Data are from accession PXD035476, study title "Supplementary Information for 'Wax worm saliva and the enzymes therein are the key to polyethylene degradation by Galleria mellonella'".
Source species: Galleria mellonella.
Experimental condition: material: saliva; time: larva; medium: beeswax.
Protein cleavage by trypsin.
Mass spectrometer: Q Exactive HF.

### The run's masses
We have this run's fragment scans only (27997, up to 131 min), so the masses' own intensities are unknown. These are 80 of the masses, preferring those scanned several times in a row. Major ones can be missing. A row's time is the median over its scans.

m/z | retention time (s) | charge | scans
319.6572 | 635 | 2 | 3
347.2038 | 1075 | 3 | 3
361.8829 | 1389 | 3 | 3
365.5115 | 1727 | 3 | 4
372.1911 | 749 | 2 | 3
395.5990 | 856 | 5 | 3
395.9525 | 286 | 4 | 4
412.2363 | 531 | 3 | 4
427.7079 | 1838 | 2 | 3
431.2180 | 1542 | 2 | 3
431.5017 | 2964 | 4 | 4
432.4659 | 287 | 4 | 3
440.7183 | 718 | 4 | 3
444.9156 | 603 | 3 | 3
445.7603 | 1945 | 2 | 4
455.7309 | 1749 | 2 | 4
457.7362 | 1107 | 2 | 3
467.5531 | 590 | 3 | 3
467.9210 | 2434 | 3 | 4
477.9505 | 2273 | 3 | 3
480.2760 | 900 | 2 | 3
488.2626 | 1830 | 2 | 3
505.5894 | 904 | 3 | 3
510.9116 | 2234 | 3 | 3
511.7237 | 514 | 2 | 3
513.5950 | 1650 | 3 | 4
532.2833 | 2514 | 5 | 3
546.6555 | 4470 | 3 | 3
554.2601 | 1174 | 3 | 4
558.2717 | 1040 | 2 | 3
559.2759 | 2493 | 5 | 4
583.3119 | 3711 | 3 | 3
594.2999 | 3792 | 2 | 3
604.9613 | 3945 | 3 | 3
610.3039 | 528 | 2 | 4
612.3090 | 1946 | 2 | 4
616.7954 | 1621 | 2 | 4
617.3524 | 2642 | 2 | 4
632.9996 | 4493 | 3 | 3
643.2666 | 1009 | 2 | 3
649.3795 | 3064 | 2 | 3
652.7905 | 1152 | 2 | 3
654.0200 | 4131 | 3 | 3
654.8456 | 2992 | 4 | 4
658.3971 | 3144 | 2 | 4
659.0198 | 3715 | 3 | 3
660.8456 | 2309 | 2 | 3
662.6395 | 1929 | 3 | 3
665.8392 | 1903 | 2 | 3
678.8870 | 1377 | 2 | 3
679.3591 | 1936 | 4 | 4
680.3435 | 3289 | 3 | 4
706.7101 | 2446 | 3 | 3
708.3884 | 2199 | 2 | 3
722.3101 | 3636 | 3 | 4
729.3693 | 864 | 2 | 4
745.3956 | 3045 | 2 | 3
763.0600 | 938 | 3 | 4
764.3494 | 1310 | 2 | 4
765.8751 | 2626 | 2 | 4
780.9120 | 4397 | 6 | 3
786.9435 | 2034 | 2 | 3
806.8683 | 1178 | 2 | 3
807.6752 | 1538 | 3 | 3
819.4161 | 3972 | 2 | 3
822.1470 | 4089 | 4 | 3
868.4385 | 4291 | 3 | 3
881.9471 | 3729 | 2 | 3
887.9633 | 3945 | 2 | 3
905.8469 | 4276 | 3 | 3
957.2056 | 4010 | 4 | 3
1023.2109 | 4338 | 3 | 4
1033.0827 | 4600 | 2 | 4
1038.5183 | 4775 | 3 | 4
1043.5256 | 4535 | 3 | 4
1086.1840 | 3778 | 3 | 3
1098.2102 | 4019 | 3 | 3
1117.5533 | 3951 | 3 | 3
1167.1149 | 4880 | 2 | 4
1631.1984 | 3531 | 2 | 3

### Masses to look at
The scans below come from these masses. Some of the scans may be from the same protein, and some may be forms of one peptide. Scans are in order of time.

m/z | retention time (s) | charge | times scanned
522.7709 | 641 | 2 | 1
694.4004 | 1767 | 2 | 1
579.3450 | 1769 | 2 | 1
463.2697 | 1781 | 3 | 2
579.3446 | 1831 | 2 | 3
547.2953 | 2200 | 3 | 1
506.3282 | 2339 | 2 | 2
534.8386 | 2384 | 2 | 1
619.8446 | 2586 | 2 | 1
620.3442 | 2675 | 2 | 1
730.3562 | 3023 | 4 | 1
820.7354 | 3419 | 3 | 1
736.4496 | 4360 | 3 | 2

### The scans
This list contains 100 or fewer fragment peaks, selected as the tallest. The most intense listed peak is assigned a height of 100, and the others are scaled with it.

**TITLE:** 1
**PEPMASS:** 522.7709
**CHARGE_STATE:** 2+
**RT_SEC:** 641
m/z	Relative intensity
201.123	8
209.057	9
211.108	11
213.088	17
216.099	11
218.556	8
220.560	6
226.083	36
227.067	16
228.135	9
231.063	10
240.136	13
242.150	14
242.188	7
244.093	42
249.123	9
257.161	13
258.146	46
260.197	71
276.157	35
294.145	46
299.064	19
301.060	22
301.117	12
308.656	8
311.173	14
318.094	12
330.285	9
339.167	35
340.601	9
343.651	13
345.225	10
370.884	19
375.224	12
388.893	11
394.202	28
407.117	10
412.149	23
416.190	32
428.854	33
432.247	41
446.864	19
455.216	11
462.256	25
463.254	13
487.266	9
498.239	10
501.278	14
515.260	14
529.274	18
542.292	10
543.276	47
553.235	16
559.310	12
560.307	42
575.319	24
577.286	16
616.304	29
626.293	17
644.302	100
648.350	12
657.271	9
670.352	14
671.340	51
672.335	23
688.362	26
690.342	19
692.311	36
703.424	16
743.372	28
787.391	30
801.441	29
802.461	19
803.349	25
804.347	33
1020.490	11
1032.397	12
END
Fragment matches:
y2	260.197
y3	375.224
y4	432.247
y5	560.307
y6	688.362
y7	801.441
b2	244.093
y2-H2O	242.188
y5-H2O	542.292
y5-NH3	543.276
y6-H2O	670.352
y6-NH3	671.340
b2-H2O	226.083
b2-NH3	227.067
b3-H2O	339.167
a2	216.099
internal QGD	301.117
Potential peptides:
  ENLQQGDLK - high
Protein: Apolipophorin isoform X1 (LOC113521068, A0A6J1X726)
Apparently also in the isolation window: DGSRVEVQDDSVEK [z=3] - y2 276.157, b4 416.190, y4 462.256, b5 515.260, y5 577.286, b6 644.302, y6 692.311, b7 743.372

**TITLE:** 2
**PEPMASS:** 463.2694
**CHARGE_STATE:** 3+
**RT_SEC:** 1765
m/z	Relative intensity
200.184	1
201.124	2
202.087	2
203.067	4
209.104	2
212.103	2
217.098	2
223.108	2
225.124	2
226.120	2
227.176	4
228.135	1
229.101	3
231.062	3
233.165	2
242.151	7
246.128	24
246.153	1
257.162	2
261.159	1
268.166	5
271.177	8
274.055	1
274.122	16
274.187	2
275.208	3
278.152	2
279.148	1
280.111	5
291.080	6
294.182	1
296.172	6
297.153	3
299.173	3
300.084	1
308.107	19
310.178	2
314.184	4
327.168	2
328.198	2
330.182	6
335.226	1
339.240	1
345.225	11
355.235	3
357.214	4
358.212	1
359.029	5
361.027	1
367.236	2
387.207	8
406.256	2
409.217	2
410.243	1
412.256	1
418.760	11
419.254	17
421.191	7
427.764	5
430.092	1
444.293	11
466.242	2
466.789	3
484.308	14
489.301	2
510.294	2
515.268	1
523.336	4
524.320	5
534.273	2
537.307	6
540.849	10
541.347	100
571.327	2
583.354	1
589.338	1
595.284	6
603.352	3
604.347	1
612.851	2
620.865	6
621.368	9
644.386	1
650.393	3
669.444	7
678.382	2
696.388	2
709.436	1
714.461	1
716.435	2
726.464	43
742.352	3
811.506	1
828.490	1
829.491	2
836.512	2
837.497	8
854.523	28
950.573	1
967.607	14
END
Fragment matches:
y2	274.187
y3	345.225
y4	444.293
y5	541.347
y5++	271.177
y6	669.444
y6++	335.226
y7	726.464
y8	854.523
y8++	427.764
y9	967.607
y9++	484.308
y10++	540.849
y11++	620.865
b2	308.107
b3	421.191
b4	534.273
y2-NH3	257.162
y3-NH3	328.198
y5-NH3	524.320
y7-NH3	709.436
y8-NH3	837.497
y8-NH3++	419.254
y9-NH3	950.573
a2	280.111
internal LL	227.176
internal LQ	242.151
internal C[Carbamidomethyl]L-CO	246.128
internal PVA	268.166
internal C[Carbamidomethyl]L	274.122
internal LQG	299.173
internal QGK	314.184
internal LLQ	355.235
internal PVAV	367.236
internal C[Carbamidomethyl]LL	387.207
internal LLQG	412.256
internal C[Carbamidomethyl]LLQ	515.268
y11++ 13C	621.368
Potential peptides:
  FC[Carbamidomethyl]LLQGKPVAVR - high
Protein: Apolipophorin isoform X1 (LOC113521068, A0A6J1X726)

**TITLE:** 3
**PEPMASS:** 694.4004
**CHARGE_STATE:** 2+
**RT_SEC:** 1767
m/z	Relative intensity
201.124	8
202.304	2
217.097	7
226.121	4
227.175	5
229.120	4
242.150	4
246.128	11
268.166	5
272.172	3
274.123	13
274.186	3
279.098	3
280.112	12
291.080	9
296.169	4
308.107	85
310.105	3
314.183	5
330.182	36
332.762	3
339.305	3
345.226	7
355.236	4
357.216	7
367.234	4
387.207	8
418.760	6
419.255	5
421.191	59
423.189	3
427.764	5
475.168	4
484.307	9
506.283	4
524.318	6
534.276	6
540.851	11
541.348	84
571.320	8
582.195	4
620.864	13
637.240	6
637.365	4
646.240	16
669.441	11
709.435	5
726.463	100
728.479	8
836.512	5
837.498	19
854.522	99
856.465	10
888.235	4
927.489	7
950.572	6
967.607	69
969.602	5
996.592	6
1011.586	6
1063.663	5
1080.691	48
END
The same neutral mass as scan 2, at another charge and at about the same time. The peaks in common include scan 2's y6, y7, y8, y8++, y9, y9++, y10++ and y11++.
Fragment matches:
y2	274.186
y3	345.226
y5	541.348
y6	669.441
y7	726.463
y8	854.522
y8++	427.764
y9	967.607
y9++	484.307
y10	1080.691
y10++	540.851
y11++	620.864
b2	308.107
b3	421.191
b4	534.276
y5-NH3	524.318
y7-NH3	709.435
y8-NH3	837.498
y8-NH3++	419.255
y9-NH3	950.572
y10-NH3	1063.663
a2	280.112
a4	506.283
internal LL	227.175
internal LQ	242.150
internal C[Carbamidomethyl]L-CO	246.128
internal PVA	268.166
internal C[Carbamidomethyl]L	274.123
internal QGK	314.183
internal LLQ	355.236
internal PVAV	367.234
internal C[Carbamidomethyl]LL	387.207
Potential peptides:
  FC[Carbamidomethyl]LLQGKPVAVR - high
Protein: Apolipophorin isoform X1 (LOC113521068, A0A6J1X726)

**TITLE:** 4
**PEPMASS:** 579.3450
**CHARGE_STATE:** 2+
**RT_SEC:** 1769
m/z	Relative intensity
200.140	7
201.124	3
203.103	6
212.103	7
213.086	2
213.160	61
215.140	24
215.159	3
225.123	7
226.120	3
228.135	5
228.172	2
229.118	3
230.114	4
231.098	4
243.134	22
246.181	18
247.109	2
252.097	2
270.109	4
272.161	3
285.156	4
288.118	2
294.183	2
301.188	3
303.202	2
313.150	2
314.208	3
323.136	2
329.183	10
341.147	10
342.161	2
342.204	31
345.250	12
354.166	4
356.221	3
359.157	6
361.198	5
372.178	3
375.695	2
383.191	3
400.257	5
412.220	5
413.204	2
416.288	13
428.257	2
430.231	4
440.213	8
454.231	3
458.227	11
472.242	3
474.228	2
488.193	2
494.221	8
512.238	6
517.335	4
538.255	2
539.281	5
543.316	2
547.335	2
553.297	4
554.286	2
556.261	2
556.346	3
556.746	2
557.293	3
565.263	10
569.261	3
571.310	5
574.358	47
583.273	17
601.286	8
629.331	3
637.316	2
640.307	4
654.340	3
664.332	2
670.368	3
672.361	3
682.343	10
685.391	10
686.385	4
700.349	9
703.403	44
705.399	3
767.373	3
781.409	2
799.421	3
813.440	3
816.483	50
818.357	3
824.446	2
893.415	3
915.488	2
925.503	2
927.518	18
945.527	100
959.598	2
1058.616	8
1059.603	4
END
Fragment matches:
y2	246.181
y3	345.250
y4	416.288
y5	517.335
y6	574.358
y7	703.403
y8	816.483
y9	945.527
y10	1058.616
b2	213.160
b3	342.204
b8	813.440
y2-H2O	228.172
y6-H2O	556.346
y7-H2O	685.391
y9-H2O	927.518
a3	314.208
internal GTA-H2O	212.103
internal IE-CO	215.140
internal IE-H2O	225.123
internal GTA	230.114
internal IE	243.134
internal EGT-H2O	270.109
internal TAV	272.161
internal EGT	288.118
internal GTAV	329.183
internal ELE-H2O	354.166
internal IEL	356.221
internal EGTA	359.157
internal ELE	372.178
Potential peptides:
  VIELEGTAVVK - high
Protein: Apolipophorin isoform X1 (LOC113521068, A0A6J1X726)

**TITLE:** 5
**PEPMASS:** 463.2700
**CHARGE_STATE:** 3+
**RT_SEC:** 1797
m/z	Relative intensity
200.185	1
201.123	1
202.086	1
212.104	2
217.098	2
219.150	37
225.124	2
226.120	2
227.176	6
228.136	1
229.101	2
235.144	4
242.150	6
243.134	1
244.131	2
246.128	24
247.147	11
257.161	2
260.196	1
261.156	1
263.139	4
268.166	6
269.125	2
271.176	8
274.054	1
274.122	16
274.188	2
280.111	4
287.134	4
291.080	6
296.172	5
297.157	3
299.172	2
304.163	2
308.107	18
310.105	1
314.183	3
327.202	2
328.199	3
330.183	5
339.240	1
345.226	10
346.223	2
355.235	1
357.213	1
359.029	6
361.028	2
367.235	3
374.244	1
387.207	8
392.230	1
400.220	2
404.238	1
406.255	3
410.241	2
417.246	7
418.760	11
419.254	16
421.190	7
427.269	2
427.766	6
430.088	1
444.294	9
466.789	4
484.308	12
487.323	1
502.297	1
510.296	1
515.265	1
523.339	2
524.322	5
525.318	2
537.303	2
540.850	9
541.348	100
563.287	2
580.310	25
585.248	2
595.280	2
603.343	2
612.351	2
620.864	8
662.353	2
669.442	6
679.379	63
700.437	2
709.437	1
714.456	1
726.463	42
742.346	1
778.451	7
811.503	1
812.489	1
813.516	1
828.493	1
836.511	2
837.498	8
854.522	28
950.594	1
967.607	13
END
Same precursor as scan 2. The peaks in common include scan 2's y6, y7, y8, y8++, y9, y9++, y10++ and y11++.
Fragment matches:
y2	274.188
y3	345.226
y4	444.294
y5	541.348
y5++	271.176
y6	669.442
y7	726.463
y8	854.522
y8++	427.766
y9	967.607
y9++	484.308
y10++	540.850
y11++	620.864
b2	308.107
b3	421.190
y2-NH3	257.161
y3-NH3	328.199
y4-NH3	427.269
y5-NH3	524.322
y7-NH3	709.437
y8-NH3	837.498
y8-NH3++	419.254
y11-NH3++	612.351
a2	280.111
internal LL	227.176
internal LQ	242.150
internal C[Carbamidomethyl]L-CO	246.128
internal PVA	268.166
internal C[Carbamidomethyl]L	274.122
internal LQG	299.172
internal QGK	314.183
internal LLQ	355.235
internal PVAV	367.235
internal C[Carbamidomethyl]LL	387.207
internal C[Carbamidomethyl]LLQ	515.265
Potential peptides:
  FC[Carbamidomethyl]LLQGKPVAVR - high
Protein: Apolipophorin isoform X1 (LOC113521068, A0A6J1X726)

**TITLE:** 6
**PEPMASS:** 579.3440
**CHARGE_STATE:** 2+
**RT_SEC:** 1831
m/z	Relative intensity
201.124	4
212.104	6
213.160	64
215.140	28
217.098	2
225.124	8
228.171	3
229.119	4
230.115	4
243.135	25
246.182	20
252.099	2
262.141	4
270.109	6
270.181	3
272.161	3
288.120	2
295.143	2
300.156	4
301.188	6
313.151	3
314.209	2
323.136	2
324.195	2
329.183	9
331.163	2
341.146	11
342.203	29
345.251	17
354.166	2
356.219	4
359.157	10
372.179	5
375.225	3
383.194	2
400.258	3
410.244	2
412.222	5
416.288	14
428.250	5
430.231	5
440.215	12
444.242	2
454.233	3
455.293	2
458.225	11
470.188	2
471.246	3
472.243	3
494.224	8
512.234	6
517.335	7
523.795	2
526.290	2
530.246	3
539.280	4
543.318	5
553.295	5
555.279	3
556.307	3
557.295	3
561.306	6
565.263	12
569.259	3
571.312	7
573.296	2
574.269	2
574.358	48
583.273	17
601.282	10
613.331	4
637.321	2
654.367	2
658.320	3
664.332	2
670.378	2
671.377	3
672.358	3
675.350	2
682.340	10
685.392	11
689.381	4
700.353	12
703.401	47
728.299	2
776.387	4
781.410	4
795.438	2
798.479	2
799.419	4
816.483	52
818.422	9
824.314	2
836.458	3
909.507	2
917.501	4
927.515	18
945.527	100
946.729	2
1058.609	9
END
The same precursor as scan 4. Recurring here: that scan's y3, y4, y5, y6, y7, y8, y9 and y10.
Fragment matches:
y2	246.182
y3	345.251
y4	416.288
y5	517.335
y6	574.358
y7	703.401
y8	816.483
y9	945.527
y10	1058.609
b2	213.160
b3	342.203
y2-H2O	228.171
y7-H2O	685.392
y8-H2O	798.479
y9-H2O	927.515
b3-H2O	324.195
a3	314.209
internal GTA-H2O	212.104
internal IE-CO	215.140
internal IE-H2O	225.124
internal GTA	230.115
internal IE	243.135
internal EGT-H2O	270.109
internal AVV	270.181
internal TAV	272.161
internal EGT	288.120
internal LEG	300.156
internal GTAV	329.183
internal ELE-H2O	354.166
internal IEL	356.219
internal EGTA	359.157
internal ELE	372.179
Potential peptides:
  VIELEGTAVVK - high
Protein: Apolipophorin isoform X1 (LOC113521068, A0A6J1X726)

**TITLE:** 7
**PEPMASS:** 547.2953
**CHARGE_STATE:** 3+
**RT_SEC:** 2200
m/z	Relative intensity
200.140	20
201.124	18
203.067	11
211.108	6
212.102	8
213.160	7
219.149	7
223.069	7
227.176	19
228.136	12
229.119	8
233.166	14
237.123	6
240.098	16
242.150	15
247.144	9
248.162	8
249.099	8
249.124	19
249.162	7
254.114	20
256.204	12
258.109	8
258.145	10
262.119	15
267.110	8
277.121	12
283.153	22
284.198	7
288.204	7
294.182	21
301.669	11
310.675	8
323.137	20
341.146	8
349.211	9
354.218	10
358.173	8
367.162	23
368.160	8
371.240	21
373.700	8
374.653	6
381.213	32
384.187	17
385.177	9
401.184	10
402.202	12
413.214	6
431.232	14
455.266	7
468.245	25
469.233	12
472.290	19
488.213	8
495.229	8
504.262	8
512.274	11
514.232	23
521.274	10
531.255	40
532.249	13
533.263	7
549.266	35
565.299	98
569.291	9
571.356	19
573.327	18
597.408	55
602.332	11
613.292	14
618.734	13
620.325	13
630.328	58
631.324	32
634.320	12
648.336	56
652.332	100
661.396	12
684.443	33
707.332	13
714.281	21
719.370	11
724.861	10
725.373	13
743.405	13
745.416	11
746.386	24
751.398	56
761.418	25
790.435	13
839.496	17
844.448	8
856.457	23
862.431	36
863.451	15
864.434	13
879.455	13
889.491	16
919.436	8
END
Fragment matches:
y2	294.182
y3	381.213
y4	468.245
y5	565.299
y5++	283.153
y6	652.332
y7	751.398
y8	879.455
b3	402.202
b4	549.266
b5	648.336
b6	761.418
b11++	630.328
y6-H2O	634.320
y8-NH3	862.431
y8-H2O++	431.232
b3-H2O	384.187
b3-NH3	385.177
b4-H2O	531.255
b6-H2O	743.405
a4	521.274
internal QV-CO	200.140
internal VL	213.160
internal FV-CO	219.149
internal QV	228.136
internal LQ	242.150
internal FV	247.144
Potential peptides:
  [Carbamidomethyl]-ESKFVLQVSPSSFK - low
  ESK[Carbamidomethyl]FVLQVSPSSFK - very low
The peaks do not settle the modification site.
Protein: Apolipophorin isoform X1 (LOC113521068, A0A6J1X726), if the peptide is right

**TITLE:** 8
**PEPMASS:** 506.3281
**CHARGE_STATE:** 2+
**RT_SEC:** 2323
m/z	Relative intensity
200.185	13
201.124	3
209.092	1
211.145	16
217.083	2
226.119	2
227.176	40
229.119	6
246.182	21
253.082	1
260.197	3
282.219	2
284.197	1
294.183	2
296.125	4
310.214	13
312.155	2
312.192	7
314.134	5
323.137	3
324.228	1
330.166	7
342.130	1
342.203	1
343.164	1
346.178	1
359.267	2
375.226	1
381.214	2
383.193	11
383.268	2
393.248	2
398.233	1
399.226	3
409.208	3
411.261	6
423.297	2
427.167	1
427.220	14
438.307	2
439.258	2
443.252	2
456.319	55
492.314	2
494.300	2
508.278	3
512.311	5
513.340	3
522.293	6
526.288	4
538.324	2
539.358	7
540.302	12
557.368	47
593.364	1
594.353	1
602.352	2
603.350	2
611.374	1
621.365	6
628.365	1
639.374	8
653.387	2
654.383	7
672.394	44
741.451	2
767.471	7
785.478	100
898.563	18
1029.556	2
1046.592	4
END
Fragment matches:
y2	246.182
y3	359.267
y4	456.319
y5	557.368
y6	672.394
y7	785.478
y8	898.563
b2	227.176
b6	653.387
y4-H2O	438.307
y5-H2O	539.358
y6-H2O	654.383
y7-H2O	767.471
b5-H2O	538.324
internal LD-CO	201.124
internal PI	211.145
internal DT	217.083
internal LD	229.119
internal TPI-H2O	294.183
internal DTP-H2O	296.125
internal PIV	310.214
internal LDT-H2O	312.155
internal TPI	312.192
internal DTP	314.134
internal LDT	330.166
internal LLD	342.203
internal TPIV	411.261
internal LDTP	427.220
internal LLDT	443.252
Potential peptides:
  LLLDTPIVK - high
Protein: Apolipophorin isoform X1 (LOC113521068, A0A6J1X726)

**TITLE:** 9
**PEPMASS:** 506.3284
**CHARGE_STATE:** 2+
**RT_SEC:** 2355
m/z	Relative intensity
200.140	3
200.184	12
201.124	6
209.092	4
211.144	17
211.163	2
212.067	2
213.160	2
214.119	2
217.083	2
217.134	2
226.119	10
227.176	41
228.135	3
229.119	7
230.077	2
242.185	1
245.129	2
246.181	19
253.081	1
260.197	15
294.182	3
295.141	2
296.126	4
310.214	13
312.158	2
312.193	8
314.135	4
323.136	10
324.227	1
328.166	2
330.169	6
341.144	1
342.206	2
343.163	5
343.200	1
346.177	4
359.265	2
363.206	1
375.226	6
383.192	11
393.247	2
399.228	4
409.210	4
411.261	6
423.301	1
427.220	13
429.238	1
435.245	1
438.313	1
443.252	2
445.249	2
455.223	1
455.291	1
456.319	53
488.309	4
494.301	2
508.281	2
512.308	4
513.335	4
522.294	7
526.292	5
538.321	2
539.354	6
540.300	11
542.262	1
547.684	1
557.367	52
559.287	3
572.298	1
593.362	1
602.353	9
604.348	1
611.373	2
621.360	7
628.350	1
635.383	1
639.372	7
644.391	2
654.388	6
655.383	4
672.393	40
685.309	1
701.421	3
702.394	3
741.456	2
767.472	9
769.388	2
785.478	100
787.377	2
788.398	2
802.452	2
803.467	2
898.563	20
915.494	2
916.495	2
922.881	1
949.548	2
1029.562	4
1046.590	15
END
The same precursor as scan 8. The peaks in common include scan 8's b2, y2, y3, y4, y5, y6, y7 and y8.
Fragment matches:
y2	246.181
y3	359.265
y4	456.319
y5	557.367
y6	672.393
y7	785.478
y8	898.563
b2	227.176
b4	455.291
y5-H2O	539.354
y6-H2O	654.388
y7-H2O	767.472
b5-H2O	538.321
b6-H2O	635.383
internal LD-CO	201.124
internal PI	211.144
internal IV	213.160
internal DT	217.083
internal LD	229.119
internal TPI-H2O	294.182
internal DTP-H2O	296.126
internal PIV	310.214
internal LDT-H2O	312.158
internal TPI	312.193
internal DTP	314.135
internal LDT	330.169
internal TPIV	411.261
internal LDTP	427.220
internal LLDT	443.252
Potential peptides:
  LLLDTPIVK - high
Protein: Apolipophorin isoform X1 (LOC113521068, A0A6J1X726)

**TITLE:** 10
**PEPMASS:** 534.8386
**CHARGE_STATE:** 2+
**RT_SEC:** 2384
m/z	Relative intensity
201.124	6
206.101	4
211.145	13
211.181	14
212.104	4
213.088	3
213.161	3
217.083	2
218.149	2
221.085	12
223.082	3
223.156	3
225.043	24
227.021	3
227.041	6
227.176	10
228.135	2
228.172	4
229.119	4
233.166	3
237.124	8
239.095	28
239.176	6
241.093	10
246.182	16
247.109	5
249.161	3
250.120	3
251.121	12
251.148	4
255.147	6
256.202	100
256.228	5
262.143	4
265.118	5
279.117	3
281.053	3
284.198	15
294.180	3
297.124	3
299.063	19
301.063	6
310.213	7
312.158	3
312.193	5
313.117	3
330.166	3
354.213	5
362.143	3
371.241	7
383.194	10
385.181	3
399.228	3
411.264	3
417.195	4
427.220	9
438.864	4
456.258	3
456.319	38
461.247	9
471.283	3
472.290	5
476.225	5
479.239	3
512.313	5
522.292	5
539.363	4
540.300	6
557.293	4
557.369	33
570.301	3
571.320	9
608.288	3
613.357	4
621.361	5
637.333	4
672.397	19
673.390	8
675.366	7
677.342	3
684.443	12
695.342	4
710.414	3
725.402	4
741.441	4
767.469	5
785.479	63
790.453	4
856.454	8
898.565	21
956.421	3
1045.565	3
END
Against scan 9, the neutral mass is about 57.02 Da heavier. Recurring here: scan 9's y2, y4, y5, y6, y7 and y8. Moved by the same mass: that scan's b2 to 284.198, b4 to 512.313.
Fragment matches:
y2	246.182
y4	456.319
y5	557.369
y6	672.397
y7	785.479
y8	898.565
b2	284.198
b4	512.313
b5	613.357
b6	710.414
y2-H2O	228.172
y5-H2O	539.363
y7-H2O	767.469
a2	256.202
internal LD-CO	201.124
internal PI	211.145
internal IV	213.161
internal DT	217.083
internal LL	227.176
internal LD	229.119
internal PIV	310.213
internal LDT-H2O	312.158
internal TPI	312.193
internal LDT	330.166
internal TPIV	411.264
internal LDTP	427.220
Potential peptides:
  [Carbamidomethyl]-LLLDTPIVK - fairly high
Protein: Apolipophorin isoform X1 (LOC113521068, A0A6J1X726)

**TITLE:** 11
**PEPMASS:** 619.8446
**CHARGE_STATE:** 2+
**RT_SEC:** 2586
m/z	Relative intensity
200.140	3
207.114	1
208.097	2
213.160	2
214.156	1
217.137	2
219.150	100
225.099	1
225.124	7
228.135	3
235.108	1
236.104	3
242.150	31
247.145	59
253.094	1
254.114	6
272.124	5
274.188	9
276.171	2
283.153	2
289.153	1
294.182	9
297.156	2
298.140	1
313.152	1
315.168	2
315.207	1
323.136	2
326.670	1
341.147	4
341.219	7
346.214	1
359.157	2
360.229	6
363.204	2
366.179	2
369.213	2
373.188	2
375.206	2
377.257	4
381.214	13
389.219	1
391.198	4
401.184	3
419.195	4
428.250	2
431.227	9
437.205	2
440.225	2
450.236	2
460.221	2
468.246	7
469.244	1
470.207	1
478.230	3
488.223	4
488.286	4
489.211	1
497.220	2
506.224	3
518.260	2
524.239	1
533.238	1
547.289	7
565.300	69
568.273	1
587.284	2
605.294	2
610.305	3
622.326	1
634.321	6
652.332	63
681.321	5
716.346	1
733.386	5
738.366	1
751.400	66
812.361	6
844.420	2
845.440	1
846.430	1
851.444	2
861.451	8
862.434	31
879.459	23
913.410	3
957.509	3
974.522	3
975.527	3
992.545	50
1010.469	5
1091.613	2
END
Fragment matches:
y2	294.182
y3	381.214
y4	468.246
y5	565.300
y5++	283.153
y6	652.332
y6++	326.670
y7	751.400
y8	879.459
y9	992.545
y10	1091.613
b2	247.145
b3	360.229
b4	488.286
y2-H2O	276.171
y3-H2O	363.204
y4-H2O	450.236
y5-H2O	547.289
y6-H2O	634.321
y7-H2O	733.386
y8-H2O	861.451
y8-NH3	862.434
y8-H2O++	431.227
a2	219.150
internal QV-CO	200.140
internal SF-CO	207.114
internal VL	213.160
internal LQ-CO	214.156
internal QV	228.135
internal SF	235.108
internal LQ	242.150
internal SPS-H2O	254.114
internal SPS	272.124
internal QVS-H2O	297.156
internal QVS	315.168
internal VLQ	341.219
internal SPSS	359.157
internal PSSF	419.195
internal LQVS	428.250
Potential peptides:
  FVLQVSPSSFK - high
Protein: Apolipophorin isoform X1 (LOC113521068, A0A6J1X726)

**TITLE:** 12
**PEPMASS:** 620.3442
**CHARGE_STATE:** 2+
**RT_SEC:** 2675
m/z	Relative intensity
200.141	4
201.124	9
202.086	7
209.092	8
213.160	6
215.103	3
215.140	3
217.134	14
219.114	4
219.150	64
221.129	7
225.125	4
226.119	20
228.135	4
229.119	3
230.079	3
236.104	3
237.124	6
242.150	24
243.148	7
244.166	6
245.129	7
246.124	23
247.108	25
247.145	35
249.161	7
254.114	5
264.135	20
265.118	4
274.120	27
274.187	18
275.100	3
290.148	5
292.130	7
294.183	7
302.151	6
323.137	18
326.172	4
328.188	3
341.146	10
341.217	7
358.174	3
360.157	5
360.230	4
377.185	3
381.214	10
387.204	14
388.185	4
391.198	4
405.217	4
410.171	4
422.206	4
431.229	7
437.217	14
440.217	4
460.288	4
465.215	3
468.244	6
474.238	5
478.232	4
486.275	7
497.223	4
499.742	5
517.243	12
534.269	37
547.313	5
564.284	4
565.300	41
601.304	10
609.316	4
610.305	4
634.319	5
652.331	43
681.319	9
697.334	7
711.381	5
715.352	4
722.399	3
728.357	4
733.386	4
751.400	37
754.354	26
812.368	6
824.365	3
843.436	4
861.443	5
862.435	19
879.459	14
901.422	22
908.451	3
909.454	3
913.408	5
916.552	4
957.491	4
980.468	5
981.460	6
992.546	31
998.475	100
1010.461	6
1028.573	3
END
Fragment matches:
y2	294.183
y3	381.214
y4	468.244
y5	565.300
y6	652.331
y7	751.400
y8	879.459
y9	992.546
b2	247.145
b3	360.230
y6-H2O	634.319
y7-H2O	733.386
y8-H2O	861.443
y8-NH3	862.435
y8-H2O++	431.229
a2	219.150
internal VLQ	341.217
Potential peptides:
  FVLQVSPSSFK as its M+1 isotope - high
Protein: Apolipophorin isoform X1 (LOC113521068, A0A6J1X726)

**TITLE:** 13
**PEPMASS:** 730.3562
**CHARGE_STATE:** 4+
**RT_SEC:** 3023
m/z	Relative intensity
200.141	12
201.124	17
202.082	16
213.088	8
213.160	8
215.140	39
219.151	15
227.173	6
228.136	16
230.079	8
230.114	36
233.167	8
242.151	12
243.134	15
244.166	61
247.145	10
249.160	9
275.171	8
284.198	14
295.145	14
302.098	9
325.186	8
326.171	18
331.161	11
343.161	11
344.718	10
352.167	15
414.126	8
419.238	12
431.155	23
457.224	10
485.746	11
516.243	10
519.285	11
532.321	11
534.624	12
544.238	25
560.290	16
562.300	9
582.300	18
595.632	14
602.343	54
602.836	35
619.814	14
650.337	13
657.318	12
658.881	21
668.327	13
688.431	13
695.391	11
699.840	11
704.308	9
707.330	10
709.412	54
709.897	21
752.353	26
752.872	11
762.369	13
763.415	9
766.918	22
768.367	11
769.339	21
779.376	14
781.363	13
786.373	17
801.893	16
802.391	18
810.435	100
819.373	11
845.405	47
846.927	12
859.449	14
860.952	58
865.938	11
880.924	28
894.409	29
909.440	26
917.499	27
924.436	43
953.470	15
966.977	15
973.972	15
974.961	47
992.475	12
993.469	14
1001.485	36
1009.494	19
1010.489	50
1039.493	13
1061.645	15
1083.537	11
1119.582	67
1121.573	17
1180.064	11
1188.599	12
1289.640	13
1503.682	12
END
Fragment matches:
y4	519.285
y7	762.369
y8	909.440
y10	1119.582
y10++	560.290
y13	1503.682
y13++	752.353
y14++	801.893
y15++	845.405
y16++	880.924
y17++	924.436
y18++	974.961
y19++	1010.489
b2	202.082
b4	431.155
b5	544.238
b6	657.318
b7	786.373
y11-H2O++	619.814
y12-H2O++	699.840
y19-H2O++	1001.485
b4-NH3	414.126
b7-H2O	768.367
b7-NH3	769.339
b9-NH3	953.470
a5	516.243
internal ATSA	331.161
internal DNI	343.161
y14++ 13C	802.391
Potential peptides:
  NSDNIIEIATSASVSC[Carbamidomethyl]HPIFGADRESK - high
Protein: Apolipophorin isoform X1 (LOC113521068, A0A6J1X726)

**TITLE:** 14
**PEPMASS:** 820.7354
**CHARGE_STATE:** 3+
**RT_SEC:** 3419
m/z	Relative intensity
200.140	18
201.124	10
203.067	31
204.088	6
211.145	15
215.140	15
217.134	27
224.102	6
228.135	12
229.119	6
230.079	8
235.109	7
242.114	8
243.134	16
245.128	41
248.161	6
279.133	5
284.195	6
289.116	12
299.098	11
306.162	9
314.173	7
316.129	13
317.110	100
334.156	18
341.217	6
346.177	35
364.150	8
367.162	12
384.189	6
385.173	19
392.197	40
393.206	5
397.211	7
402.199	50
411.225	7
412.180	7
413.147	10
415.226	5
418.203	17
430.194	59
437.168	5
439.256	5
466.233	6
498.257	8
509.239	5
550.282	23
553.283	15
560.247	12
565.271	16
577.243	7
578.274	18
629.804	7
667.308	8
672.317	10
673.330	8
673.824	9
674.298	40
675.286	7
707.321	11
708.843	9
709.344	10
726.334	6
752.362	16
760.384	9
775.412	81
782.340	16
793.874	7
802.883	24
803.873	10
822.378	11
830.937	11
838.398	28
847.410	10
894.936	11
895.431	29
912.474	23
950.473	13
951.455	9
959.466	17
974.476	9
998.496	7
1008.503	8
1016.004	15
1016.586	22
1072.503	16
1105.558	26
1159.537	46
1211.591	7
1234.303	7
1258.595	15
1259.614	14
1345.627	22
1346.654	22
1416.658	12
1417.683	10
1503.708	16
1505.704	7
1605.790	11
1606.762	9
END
Fragment matches:
y4	418.203
y5	565.271
y7	775.412
y8	912.474
y9	1072.503
y10	1159.537
y11	1258.595
y11++	629.804
y12	1345.627
y12++	673.330
y13	1416.658
y13++	708.843
y14	1503.708
y14++	752.362
y15++	802.883
y16++	838.398
y17++	894.936
y18++	959.466
y19++	1016.004
b2	203.067
b3	317.110
b4	430.194
b6	672.317
y8-NH3	895.431
y15-H2O++	793.874
y18-H2O++	950.473
b3-H2O	299.098
b4-H2O	412.180
a3	289.116
a4	402.199
internal NI-CO	200.140
internal PI	211.145
internal IE-CO	215.140
internal NI	228.135
internal DN	230.079
internal IE	243.134
internal EIA	314.173
internal NII	341.217
y13++ 13C	709.344
Potential peptides:
  SDNIIEIATSASVSC[Carbamidomethyl]HPIFGADR - high
Protein: Apolipophorin isoform X1 (LOC113521068, A0A6J1X726)

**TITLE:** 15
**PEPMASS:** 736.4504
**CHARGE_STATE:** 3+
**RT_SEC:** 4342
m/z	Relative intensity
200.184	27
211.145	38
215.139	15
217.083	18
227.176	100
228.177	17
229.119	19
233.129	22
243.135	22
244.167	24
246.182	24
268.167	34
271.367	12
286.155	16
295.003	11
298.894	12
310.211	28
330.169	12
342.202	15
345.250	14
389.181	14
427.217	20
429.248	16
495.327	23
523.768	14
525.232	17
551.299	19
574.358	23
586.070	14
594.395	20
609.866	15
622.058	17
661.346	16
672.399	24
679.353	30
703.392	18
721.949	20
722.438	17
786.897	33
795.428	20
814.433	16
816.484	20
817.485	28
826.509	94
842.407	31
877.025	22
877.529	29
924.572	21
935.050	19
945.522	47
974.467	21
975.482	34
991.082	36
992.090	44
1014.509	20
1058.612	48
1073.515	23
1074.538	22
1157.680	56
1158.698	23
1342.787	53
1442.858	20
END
Against scan 4, this peptide measures about 1049.65 Da heavier. Shared peaks include that scan's y2, y3, y6, y7, y8, y9 and y10.
Fragment matches:
y2	246.182
y3	345.250
y6	574.358
y7	703.392
y8	816.484
y9	945.522
y10	1058.612
y11	1157.680
y12	1342.787
y15++	826.509
y16++	877.025
y18++	991.082
b2	227.176
b14++	817.485
internal PIV	310.211
internal LDT	330.169
internal LLD	342.202
internal LDTP	427.217
internal PIVK[Carbamidomethyl]	495.327
internal PIVK[Carbamidomethyl]V	594.395
y16++ 13C	877.529
Potential peptides:
  LLLDTPIVK[Carbamidomethyl]VIELEGTAVVK - fairly high
Protein: Apolipophorin isoform X1 (LOC113521068, A0A6J1X726)

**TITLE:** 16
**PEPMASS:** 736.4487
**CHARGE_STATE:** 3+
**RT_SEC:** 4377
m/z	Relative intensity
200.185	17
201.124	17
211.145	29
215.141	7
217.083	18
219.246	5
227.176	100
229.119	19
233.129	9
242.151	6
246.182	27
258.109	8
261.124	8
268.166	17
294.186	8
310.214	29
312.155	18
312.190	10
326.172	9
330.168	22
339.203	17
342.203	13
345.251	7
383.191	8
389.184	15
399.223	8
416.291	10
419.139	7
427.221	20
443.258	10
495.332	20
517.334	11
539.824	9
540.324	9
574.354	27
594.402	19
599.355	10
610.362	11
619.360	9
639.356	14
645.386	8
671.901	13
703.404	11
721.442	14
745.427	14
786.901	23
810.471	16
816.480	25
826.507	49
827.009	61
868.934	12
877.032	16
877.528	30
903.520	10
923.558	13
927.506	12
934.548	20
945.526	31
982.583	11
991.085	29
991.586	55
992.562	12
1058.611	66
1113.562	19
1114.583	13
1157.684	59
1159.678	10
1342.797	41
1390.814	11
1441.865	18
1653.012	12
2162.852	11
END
Same precursor as scan 15. The peaks in common include that scan's y8, y9, y10, y11, y12, y15++, y16++ and y18++.
Fragment matches:
y2	246.182
y3	345.251
y4	416.291
y5	517.334
y6	574.354
y7	703.404
y8	816.480
y9	945.526
y10	1058.611
y11	1157.684
y12	1342.797
y12++	671.901
y13	1441.865
y13++	721.442
y15++	826.507
y16++	877.032
y17++	934.548
y18++	991.085
b2	227.176
y9-H2O	927.506
y18-NH3++	982.583
internal LD-CO	201.124
internal PI	211.145
internal DT	217.083
internal LD	229.119
internal PIV	310.214
internal LDT-H2O	312.155
internal TPI	312.190
internal LDT	330.168
internal LLD	342.203
internal LDTP	427.221
internal PIVK[Carbamidomethyl]	495.332
internal PIVK[Carbamidomethyl]V	594.402
y15++ 13C	827.009
y16++ 13C	877.528
y18++ 13C	991.586
Potential peptides:
  LLLDTPIVK[Carbamidomethyl]VIELEGTAVVK - fairly high
Protein: Apolipophorin isoform X1 (LOC113521068, A0A6J1X726)

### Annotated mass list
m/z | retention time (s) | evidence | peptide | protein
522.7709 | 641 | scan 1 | ENLQQGDLK | Apolipophorin isoform X1 (A0A6J1X726)
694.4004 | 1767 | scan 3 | FC[Carbamidomethyl]LLQGKPVAVR | Apolipophorin isoform X1 (A0A6J1X726)
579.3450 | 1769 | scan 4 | VIELEGTAVVK | Apolipophorin isoform X1 (A0A6J1X726)
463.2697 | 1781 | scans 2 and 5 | FC[Carbamidomethyl]LLQGKPVAVR | Apolipophorin isoform X1 (A0A6J1X726)
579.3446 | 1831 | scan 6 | VIELEGTAVVK | Apolipophorin isoform X1 (A0A6J1X726)
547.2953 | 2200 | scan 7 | [Carbamidomethyl]-ESKFVLQVSPSSFK (uncertain) | Apolipophorin isoform X1 (A0A6J1X726), if the peptide is right
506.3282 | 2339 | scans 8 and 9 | LLLDTPIVK | Apolipophorin isoform X1 (A0A6J1X726)
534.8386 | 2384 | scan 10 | [Carbamidomethyl]-LLLDTPIVK | Apolipophorin isoform X1 (A0A6J1X726)
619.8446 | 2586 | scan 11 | FVLQVSPSSFK | Apolipophorin isoform X1 (A0A6J1X726)
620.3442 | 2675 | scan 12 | FVLQVSPSSFK as its M+1 isotope | Apolipophorin isoform X1 (A0A6J1X726)
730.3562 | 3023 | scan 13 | NSDNIIEIATSASVSC[Carbamidomethyl]HPIFGADRESK | Apolipophorin isoform X1 (A0A6J1X726)
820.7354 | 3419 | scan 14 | SDNIIEIATSASVSC[Carbamidomethyl]HPIFGADR | Apolipophorin isoform X1 (A0A6J1X726)
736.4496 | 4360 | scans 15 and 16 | LLLDTPIVK[Carbamidomethyl]VIELEGTAVVK | Apolipophorin isoform X1 (A0A6J1X726)

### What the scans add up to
- Scans 1, 2, 3, 4, 5, 6, 8, 9, 10, 11, 12, 13, 14, 15 and 16: 8 peptides of Apolipophorin isoform X1 (LOC113521068, A0A6J1X726). These scans cover residues 2226-2304 of its 3305 residues. Scan 7 may belong here too.